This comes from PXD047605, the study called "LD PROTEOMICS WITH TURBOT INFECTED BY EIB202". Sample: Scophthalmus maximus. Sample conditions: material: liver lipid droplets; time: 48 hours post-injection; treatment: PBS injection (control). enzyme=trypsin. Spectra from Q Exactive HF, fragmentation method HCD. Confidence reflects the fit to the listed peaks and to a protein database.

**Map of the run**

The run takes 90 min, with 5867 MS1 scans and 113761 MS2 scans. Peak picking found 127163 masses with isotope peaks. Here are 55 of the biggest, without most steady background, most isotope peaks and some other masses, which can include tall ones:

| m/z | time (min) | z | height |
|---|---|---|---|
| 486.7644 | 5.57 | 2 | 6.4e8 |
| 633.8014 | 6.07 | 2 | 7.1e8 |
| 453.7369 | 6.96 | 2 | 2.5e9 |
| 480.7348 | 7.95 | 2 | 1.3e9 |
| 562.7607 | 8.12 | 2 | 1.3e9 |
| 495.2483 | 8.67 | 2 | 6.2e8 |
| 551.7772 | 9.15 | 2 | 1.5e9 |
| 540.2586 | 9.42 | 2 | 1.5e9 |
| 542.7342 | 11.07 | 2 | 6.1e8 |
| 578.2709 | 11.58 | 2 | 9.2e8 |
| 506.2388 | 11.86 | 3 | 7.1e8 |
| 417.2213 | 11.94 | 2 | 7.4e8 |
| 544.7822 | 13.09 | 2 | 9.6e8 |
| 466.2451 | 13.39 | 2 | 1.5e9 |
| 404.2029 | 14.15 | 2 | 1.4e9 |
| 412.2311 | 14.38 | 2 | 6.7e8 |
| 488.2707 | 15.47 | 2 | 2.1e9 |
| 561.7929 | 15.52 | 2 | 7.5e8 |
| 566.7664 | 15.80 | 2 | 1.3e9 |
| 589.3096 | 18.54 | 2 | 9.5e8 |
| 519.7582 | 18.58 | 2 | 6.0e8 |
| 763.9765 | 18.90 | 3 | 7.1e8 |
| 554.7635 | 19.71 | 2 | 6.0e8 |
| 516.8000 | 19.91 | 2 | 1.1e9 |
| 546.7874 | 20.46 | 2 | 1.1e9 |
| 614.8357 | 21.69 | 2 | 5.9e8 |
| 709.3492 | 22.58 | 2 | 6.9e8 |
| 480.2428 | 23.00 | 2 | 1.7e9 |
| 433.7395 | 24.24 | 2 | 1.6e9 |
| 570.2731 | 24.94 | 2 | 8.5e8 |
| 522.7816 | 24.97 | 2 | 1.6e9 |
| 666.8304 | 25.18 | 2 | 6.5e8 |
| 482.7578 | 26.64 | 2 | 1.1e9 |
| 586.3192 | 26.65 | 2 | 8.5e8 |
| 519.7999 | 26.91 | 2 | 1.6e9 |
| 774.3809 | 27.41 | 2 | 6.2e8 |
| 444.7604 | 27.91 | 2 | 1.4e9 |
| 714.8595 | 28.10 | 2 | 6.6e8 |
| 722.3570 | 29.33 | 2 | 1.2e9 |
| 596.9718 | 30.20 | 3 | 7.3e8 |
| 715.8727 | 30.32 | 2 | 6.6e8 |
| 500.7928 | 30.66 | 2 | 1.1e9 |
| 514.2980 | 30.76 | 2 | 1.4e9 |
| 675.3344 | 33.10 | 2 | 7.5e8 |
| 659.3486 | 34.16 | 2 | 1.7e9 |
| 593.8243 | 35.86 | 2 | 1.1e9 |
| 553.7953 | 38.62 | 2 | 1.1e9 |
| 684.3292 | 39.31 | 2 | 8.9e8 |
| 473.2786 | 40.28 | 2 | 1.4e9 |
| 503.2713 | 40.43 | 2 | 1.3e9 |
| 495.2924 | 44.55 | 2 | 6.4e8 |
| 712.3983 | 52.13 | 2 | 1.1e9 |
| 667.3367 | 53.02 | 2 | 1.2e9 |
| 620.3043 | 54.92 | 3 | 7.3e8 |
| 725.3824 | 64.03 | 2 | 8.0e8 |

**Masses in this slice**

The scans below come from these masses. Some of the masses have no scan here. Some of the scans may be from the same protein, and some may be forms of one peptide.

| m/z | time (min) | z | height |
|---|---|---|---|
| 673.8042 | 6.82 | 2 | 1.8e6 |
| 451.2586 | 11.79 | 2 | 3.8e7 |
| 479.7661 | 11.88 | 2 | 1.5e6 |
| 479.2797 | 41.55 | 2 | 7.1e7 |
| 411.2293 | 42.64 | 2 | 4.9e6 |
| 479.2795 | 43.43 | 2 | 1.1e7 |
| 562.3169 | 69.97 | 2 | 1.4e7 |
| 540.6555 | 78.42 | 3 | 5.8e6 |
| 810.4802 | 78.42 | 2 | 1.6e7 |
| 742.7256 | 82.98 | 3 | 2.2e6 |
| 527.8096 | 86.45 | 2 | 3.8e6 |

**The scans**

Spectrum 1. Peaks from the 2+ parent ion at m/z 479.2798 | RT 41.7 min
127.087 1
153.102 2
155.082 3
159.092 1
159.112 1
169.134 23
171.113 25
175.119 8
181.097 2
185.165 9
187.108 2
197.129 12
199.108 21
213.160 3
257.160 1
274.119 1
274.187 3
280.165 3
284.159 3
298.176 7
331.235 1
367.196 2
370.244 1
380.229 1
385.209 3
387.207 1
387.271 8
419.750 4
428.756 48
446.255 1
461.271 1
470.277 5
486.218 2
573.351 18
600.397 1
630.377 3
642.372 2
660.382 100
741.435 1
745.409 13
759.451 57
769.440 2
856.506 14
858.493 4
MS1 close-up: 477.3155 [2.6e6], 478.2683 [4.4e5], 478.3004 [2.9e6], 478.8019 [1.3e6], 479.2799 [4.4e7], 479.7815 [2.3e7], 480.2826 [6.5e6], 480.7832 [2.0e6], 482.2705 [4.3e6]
Hits: {"TPVSWLVR": 0.99}
From: Acid ceramidase N-terminal domain-containing protein (F2P81_013076, A0A6A4ST27)
Annotation: [(175.119, "y1"), (274.187, "y2"), (387.271, "y3"), (573.351, "y4"), (660.382, "y5"), (759.451, "y6"), (380.229, "y6^2+"), (856.506, "y7"), (428.756, "y7^2+"), (199.108, "b2"), (298.176, "b3"), (385.209, "b4"), (257.160, "y2-NH3"), (370.244, "y3-NH3"), (642.372, "y5-H2O"), (741.435, "y6-H2O"), (419.750, "y7-H2O^2+"), (181.097, "b2-H2O"), (280.165, "b3-H2O"), (367.196, "b4-H2O"), (171.113, "a2"), (470.277, "p-H2O^2+"), (159.112, "internal VS-CO"), (169.134, "internal PV-CO"), (185.165, "internal LV-CO"), (187.108, "internal VS"), (197.129, "internal PV"), (213.160, "internal LV"), (274.119, "internal SW"), (284.159, "internal PVS"), (159.092, "imm(W)")]

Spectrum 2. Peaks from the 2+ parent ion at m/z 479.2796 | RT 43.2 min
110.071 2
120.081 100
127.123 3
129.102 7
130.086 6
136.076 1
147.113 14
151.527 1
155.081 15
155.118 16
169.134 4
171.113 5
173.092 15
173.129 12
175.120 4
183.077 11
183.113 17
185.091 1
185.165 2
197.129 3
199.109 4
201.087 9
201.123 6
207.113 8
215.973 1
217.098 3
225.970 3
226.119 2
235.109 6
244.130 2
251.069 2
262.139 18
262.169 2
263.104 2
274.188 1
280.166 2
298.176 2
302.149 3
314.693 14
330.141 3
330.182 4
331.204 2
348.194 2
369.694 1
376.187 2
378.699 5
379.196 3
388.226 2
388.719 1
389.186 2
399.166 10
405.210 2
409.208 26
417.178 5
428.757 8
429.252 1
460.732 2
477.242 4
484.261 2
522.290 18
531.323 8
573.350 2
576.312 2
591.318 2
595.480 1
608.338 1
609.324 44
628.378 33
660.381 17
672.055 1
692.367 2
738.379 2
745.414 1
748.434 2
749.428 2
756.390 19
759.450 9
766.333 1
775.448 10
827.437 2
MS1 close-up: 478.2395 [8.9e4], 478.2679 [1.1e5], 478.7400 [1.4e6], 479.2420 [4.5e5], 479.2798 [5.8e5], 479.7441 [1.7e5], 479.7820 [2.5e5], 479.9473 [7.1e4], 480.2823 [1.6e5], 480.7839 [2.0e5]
Same precursor as scan 1, but 2 min later. Shared peaks include that scan's b2, b3, y1, y2, y4, y5, y6 and y7^2+.
Hits: {"TPVSWLVR": 0.90}
From: Acid ceramidase N-terminal domain-containing protein (F2P81_013076, A0A6A4ST27)
Annotation: [(175.120, "y1"), (274.188, "y2"), (573.350, "y4"), (660.381, "y5"), (759.450, "y6"), (428.757, "y7^2+"), (199.109, "b2"), (298.176, "b3"), (280.166, "b3-H2O"), (171.113, "a2")]
Further peaks fit a co-eluting peptide: EAFSLFDK, 2+, precursor 478.74. Ions: y1 147.113, b2 201.087, y2 262.139, y3 409.208, y4 522.290, y5 609.324, y6 756.390

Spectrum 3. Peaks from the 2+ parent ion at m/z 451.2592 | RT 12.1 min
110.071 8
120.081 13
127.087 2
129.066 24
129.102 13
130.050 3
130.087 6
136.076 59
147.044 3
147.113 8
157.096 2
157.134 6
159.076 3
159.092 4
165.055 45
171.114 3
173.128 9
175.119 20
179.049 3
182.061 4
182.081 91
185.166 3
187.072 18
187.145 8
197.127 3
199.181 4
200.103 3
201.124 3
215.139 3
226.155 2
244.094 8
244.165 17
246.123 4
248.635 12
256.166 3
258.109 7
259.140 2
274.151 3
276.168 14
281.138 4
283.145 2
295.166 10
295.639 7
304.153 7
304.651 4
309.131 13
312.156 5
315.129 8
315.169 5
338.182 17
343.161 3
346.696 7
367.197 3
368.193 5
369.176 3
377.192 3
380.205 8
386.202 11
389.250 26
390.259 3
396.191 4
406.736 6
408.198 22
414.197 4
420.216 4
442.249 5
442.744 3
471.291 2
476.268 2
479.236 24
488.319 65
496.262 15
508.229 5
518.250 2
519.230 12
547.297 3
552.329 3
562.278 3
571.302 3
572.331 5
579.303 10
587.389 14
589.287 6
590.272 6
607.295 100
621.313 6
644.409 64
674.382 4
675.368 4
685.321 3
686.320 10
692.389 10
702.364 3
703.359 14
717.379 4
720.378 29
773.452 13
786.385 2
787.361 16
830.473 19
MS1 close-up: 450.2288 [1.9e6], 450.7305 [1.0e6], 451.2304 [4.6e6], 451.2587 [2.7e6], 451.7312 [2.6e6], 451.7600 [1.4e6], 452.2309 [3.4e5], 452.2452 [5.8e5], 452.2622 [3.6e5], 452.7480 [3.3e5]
Hits: {"AGEGVVITR": 0.99}
From: Acid ceramidase N-terminal domain-containing protein (F2P81_013076, A0A6A4ST27)
Annotation: [(175.119, "y1"), (276.168, "y2"), (389.250, "y3"), (488.319, "y4"), (587.389, "y5"), (644.409, "y6"), (773.452, "y7"), (830.473, "y8"), (129.066, "b2"), (258.109, "b3"), (315.129, "b4"), (414.197, "b5"), (259.140, "y2-NH3"), (471.291, "y4-NH3"), (406.736, "y8-H2O^2+"), (396.191, "b5-H2O"), (386.202, "a5"), (442.249, "p-H2O^2+"), (442.744, "p-NH3^2+"), (244.094, "internal GEG"), (256.166, "internal GVV"), (343.161, "internal GEGV")]

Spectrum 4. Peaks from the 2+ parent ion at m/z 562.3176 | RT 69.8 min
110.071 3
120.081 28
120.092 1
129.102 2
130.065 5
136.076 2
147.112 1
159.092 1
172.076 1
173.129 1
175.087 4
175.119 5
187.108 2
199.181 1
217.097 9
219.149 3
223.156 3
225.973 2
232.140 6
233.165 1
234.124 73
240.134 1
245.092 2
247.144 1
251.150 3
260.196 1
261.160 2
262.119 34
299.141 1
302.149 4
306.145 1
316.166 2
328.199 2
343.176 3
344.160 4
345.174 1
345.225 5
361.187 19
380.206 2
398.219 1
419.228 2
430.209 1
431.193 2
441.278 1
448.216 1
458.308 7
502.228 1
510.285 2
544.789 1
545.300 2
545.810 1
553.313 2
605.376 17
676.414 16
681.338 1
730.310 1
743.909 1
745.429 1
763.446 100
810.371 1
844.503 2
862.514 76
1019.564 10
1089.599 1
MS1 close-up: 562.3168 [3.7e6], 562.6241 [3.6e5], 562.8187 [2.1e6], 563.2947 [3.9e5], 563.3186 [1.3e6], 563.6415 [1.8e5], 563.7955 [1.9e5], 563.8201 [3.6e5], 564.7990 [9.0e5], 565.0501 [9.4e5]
Hits: {"NFVSAFLLGR": 0.99}
From: Acid ceramidase N-terminal domain-containing protein (F2P81_013076, A0A6A4ST27)
Annotation: [(175.119, "y1"), (232.140, "y2"), (345.225, "y3"), (458.308, "y4"), (605.376, "y5"), (676.414, "y6"), (763.446, "y7"), (862.514, "y8"), (262.119, "b2"), (361.187, "b3"), (448.216, "b4"), (328.199, "y3-NH3"), (441.278, "y4-NH3"), (745.429, "y7-H2O"), (844.503, "y8-H2O"), (245.092, "b2-NH3"), (343.176, "b3-H2O"), (344.160, "b3-NH3"), (430.209, "b4-H2O"), (431.193, "b4-NH3"), (502.228, "b5-NH3"), (234.124, "a2"), (553.313, "p-H2O^2+"), (187.108, "internal VS"), (219.149, "internal FV-CO"), (233.165, "internal FL-CO"), (247.144, "internal FV"), (261.160, "internal FL"), (306.145, "internal SAF"), (419.228, "internal SAFL"), (120.081, "imm(F)")]

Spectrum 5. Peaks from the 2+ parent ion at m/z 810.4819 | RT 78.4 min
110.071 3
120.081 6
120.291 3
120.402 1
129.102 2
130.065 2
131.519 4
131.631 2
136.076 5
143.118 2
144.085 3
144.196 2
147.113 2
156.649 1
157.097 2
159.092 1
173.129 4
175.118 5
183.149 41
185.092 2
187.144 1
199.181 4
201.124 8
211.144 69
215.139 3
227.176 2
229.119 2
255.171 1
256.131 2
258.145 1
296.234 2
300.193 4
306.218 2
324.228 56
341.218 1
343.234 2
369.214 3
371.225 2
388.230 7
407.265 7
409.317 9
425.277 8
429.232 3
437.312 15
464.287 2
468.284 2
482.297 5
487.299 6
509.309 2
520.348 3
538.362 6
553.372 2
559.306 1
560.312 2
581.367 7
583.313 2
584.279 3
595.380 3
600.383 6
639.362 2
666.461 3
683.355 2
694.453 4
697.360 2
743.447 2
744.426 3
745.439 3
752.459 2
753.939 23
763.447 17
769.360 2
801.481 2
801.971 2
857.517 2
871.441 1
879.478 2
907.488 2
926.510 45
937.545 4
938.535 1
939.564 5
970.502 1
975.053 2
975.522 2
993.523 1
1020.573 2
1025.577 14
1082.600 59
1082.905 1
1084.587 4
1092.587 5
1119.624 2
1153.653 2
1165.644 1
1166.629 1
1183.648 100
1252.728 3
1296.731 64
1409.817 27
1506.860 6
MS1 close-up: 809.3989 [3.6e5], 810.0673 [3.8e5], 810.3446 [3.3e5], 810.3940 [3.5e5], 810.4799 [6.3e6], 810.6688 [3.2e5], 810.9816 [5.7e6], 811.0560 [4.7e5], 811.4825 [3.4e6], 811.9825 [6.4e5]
Hits: {"IPIITGVYYIVGGVR": 0.99}
From: Acid ceramidase N-terminal domain-containing protein (F2P81_013076, A0A6A4ST27)
Annotation: [(175.118, "y1"), (388.230, "y4"), (487.299, "y5"), (600.383, "y6"), (763.447, "y7"), (926.510, "y8"), (1025.577, "y9"), (1082.600, "y10"), (1183.648, "y11"), (1296.731, "y12"), (1409.817, "y13"), (1506.860, "y14"), (753.939, "y14^2+"), (211.144, "b2"), (324.228, "b3"), (437.312, "b4"), (538.362, "b5"), (595.380, "b6"), (694.453, "b7"), (857.517, "b8"), (1020.573, "b9"), (1165.644, "y11-H2O"), (1166.629, "y11-NH3"), (306.218, "b3-H2O"), (520.348, "b5-H2O"), (183.149, "a2"), (296.234, "a3"), (409.317, "a4"), (801.481, "p-H2O^2+"), (801.971, "p-NH3^2+"), (129.102, "internal GV-CO"), (157.097, "internal GV"), (187.144, "internal IT-CO"), (199.181, "internal II-CO"), (215.139, "internal IT"), (227.176, "internal II"), (258.145, "internal TGV"), (425.277, "internal PIIT"), (482.297, "internal PIITG"), (581.367, "internal PIITGV"), (136.076, "imm(Y)")]

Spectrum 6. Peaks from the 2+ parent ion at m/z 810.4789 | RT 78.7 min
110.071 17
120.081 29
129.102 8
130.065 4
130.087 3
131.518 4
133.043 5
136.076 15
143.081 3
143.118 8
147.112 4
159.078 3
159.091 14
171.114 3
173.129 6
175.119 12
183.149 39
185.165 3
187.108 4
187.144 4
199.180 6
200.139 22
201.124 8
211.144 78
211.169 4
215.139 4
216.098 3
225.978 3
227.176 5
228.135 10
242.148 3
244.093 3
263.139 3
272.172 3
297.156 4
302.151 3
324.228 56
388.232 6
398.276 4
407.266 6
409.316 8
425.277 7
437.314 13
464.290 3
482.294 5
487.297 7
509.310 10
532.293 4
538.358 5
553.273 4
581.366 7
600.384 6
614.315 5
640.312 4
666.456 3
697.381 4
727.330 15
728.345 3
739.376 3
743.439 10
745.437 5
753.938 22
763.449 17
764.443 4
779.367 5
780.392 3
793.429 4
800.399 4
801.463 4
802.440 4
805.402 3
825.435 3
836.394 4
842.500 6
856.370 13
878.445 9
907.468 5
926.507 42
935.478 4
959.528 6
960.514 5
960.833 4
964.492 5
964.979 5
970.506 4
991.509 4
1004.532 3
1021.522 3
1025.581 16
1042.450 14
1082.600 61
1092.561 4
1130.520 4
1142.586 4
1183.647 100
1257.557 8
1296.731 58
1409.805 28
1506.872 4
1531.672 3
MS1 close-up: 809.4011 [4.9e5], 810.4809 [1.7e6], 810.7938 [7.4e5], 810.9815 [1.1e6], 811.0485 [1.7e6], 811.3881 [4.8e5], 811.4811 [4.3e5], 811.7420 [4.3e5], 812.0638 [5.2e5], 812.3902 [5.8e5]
The same precursor as scan 5 and at about the same time. Recurring here: scan 5's y8, y9, y10, y11, y12, y13, y14 and y14^2+.
Hits: {"IPIITGVYYIVGGVR": 0.99}
From: Acid ceramidase N-terminal domain-containing protein (F2P81_013076, A0A6A4ST27)
Annotation: [(175.119, "y1"), (388.232, "y4"), (487.297, "y5"), (600.384, "y6"), (763.449, "y7"), (926.507, "y8"), (1025.581, "y9"), (1082.600, "y10"), (1183.647, "y11"), (1296.731, "y12"), (1409.805, "y13"), (1506.872, "y14"), (753.938, "y14^2+"), (211.144, "b2"), (324.228, "b3"), (437.314, "b4"), (538.358, "b5"), (745.437, "y14-NH3^2+"), (183.149, "a2"), (409.316, "a4"), (801.463, "p-H2O^2+"), (159.078, "internal TG"), (187.144, "internal IT-CO"), (199.180, "internal II-CO"), (215.139, "internal IT"), (227.176, "internal II"), (263.139, "internal VY"), (425.277, "internal PIIT"), (482.294, "internal PIITG"), (581.366, "internal PIITGV"), (136.076, "imm(Y)")]

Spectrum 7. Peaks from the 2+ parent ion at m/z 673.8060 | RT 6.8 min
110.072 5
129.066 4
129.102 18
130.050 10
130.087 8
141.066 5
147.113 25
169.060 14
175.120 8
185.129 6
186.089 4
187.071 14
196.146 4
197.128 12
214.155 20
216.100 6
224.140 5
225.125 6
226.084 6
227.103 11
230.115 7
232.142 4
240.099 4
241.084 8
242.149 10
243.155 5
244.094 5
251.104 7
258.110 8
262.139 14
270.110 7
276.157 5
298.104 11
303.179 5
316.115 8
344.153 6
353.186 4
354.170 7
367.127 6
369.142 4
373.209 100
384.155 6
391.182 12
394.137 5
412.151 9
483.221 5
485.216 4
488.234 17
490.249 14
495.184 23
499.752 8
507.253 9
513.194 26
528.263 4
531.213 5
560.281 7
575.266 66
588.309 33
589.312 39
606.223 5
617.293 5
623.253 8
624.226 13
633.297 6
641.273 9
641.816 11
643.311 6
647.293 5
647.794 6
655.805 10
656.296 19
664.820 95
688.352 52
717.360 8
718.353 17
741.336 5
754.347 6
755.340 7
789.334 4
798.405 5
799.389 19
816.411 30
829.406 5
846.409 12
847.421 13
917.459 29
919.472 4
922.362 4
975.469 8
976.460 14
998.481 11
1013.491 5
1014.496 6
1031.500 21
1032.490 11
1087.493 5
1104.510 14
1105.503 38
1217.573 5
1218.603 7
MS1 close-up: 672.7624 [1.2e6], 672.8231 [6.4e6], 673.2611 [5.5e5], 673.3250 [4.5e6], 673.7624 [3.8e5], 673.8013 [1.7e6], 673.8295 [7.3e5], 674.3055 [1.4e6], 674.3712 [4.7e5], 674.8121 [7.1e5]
Hits: {"EGENTQISDPEK": 0.99}
From: Mitochondrial nucleoid factor 1 (LOC118310083, A0A2U9BFM3)
Annotation: [(147.113, "y1"), (276.157, "y2"), (373.209, "y3"), (488.234, "y4"), (575.266, "y5"), (688.352, "y6"), (816.411, "y7"), (917.459, "y8"), (1031.500, "y9"), (1217.573, "y11"), (187.071, "b2"), (316.115, "b3"), (531.213, "b5"), (129.102, "y1-H2O"), (130.087, "y1-NH3"), (798.405, "y7-H2O"), (799.389, "y7-NH3"), (1013.491, "y9-H2O"), (507.253, "y9-H2O^2+"), (169.060, "b2-H2O"), (298.104, "b3-H2O"), (412.151, "b4-H2O"), (513.194, "b5-H2O"), (754.347, "b7-H2O"), (1014.496, "y9-H2O iso1")]

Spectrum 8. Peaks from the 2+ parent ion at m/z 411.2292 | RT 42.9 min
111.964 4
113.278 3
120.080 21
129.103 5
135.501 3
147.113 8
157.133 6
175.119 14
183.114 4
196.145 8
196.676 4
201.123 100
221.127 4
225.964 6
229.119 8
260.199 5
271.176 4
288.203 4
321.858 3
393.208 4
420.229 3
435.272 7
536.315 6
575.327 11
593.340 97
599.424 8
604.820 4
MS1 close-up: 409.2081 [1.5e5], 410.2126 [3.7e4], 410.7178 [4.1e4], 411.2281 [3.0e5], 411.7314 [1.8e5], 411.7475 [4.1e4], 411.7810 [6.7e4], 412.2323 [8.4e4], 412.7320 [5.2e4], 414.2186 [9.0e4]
Hits: {"DLGTFLR": 0.80, "DIGTFLR": 0.10}
From: Mitochondrial nucleoid factor 1 (LOC118310083, A0A2U9BFM3)
Annotation, taking the likeliest candidate: [(175.119, "y1"), (288.203, "y2"), (435.272, "y3"), (536.315, "y4"), (593.340, "y5"), (229.119, "b2"), (271.176, "y2-NH3"), (575.327, "y5-H2O"), (201.123, "a2"), (120.080, "imm(F)")]

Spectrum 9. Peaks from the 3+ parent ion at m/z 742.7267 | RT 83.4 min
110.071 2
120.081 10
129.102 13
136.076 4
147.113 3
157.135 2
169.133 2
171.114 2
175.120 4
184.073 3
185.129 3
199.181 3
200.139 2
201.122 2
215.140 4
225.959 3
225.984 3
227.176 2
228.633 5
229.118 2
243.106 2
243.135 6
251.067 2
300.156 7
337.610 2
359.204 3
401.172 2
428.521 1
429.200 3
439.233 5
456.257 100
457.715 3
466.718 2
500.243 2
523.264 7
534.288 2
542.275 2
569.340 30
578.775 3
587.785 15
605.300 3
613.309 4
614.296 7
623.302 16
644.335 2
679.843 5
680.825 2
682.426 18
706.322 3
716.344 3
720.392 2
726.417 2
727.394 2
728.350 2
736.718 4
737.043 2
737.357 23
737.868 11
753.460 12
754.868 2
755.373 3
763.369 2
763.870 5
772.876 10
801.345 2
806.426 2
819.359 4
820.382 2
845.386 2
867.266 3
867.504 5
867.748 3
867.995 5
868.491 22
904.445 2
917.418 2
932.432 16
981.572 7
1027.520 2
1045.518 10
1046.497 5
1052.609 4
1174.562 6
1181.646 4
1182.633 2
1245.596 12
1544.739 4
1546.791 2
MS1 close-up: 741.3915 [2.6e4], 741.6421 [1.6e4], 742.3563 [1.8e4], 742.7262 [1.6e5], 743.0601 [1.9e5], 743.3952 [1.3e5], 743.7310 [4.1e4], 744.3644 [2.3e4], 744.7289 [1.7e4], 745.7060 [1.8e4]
Hits: unidentified

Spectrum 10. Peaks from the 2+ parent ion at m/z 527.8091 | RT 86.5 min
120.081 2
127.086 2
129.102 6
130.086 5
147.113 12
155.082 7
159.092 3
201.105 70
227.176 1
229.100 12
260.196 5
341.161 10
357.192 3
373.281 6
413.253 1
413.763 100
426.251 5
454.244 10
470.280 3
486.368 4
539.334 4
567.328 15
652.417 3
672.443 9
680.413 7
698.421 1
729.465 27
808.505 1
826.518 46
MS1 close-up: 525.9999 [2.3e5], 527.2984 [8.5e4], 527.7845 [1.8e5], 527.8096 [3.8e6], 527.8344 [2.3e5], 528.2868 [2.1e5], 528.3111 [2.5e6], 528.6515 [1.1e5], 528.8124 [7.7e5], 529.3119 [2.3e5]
Hits: {"[Acetyl]-WPRAELLK": 0.60}
From: Switching B cell complex subunit SWAP70 (SWAP70, A0A8D3E9Q4), if the peptide is right
Annotation: [(147.113, "y1"), (260.196, "y2"), (373.281, "y3"), (729.465, "y6"), (826.518, "y7"), (413.763, "y7^2+"), (229.100, "b1"), (129.102, "y1-H2O"), (130.086, "y1-NH3"), (808.505, "y7-H2O"), (201.105, "a1"), (227.176, "internal LL"), (357.192, "internal RAE"), (454.244, "internal PRAE"), (567.328, "internal PRAEL"), (680.413, "internal PRAELL"), (159.092, "imm(W)")]

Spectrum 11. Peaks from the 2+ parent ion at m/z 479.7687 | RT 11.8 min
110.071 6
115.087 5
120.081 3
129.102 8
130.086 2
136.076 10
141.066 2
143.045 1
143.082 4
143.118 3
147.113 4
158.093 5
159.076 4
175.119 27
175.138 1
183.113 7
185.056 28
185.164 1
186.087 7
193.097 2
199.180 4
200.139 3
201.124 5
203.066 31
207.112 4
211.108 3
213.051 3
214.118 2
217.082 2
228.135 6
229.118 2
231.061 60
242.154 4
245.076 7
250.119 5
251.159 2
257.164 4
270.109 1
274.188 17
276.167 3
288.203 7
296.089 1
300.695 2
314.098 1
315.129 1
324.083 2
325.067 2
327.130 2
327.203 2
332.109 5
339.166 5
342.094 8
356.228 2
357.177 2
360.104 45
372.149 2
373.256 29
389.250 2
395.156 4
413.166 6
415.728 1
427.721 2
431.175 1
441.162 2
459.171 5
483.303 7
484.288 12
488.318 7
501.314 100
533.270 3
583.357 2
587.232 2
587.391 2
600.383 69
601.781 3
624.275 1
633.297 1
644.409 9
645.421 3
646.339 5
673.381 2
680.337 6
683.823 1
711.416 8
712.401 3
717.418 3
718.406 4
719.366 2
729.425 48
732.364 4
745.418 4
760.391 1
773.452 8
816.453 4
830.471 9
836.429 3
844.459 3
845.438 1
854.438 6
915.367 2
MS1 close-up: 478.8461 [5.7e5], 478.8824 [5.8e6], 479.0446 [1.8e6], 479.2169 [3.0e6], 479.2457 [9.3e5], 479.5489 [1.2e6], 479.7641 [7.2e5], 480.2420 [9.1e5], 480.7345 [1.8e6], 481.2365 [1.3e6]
Hits: {"[Carbamidomethyl]-AGEGVVITR": 0.35}
From: Acid ceramidase N-terminal domain-containing protein (F2P81_013076, A0A6A4ST27), if the peptide is right
Annotation: [(175.119, "y1"), (276.167, "y2"), (389.250, "y3"), (488.318, "y4"), (587.391, "y5"), (644.409, "y6"), (773.452, "y7"), (830.471, "y8"), (186.087, "b2"), (315.129, "b3"), (372.149, "b4"), (158.093, "a2")]

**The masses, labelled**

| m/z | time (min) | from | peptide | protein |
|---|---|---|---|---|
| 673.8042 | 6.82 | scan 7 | EGENTQISDPEK | Mitochondrial nucleoid factor 1 (A0A2U9BFM3) |
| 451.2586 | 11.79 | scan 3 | AGEGVVITR | Acid ceramidase N-terminal domain-containing protein (A0A6A4ST27) |
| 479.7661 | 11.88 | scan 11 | [Carbamidomethyl]-AGEGVVITR (only a guess) | Acid ceramidase N-terminal domain-containing protein (A0A6A4ST27), if the peptide is right |
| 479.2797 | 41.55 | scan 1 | TPVSWLVR | Acid ceramidase N-terminal domain-containing protein (A0A6A4ST27) |
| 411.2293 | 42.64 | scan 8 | DLGTFLR (I or L uncertain) | Mitochondrial nucleoid factor 1 (A0A2U9BFM3) |
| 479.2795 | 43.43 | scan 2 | TPVSWLVR | Acid ceramidase N-terminal domain-containing protein (A0A6A4ST27) |
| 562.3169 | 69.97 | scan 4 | NFVSAFLLGR | Acid ceramidase N-terminal domain-containing protein (A0A6A4ST27) |
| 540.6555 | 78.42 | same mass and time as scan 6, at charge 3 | IPIITGVYYIVGGVR | Acid ceramidase N-terminal domain-containing protein (A0A6A4ST27) |
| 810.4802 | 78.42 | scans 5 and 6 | IPIITGVYYIVGGVR | Acid ceramidase N-terminal domain-containing protein (A0A6A4ST27) |
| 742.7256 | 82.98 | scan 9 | no label | - |
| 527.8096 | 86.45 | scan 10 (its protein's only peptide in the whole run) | [Acetyl]-WPRAELLK (uncertain) | SWAP70, if the peptide is right (rests on one peptide) |

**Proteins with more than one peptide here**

- Scans 1, 2, 3, 4, 5 and 6: 4 peptides of Acid ceramidase N-terminal domain-containing protein (F2P81_013076, A0A6A4ST27). These scans cover residues 203-220 and 239-262 of its 473 residues. Scan 11 may belong here too.
- Scans 7 and 8: 2 peptides of Mitochondrial nucleoid factor 1 (LOC118310083, A0A2U9BFM3). These scans cover residues 26-32 and 41-52 of its 129 residues.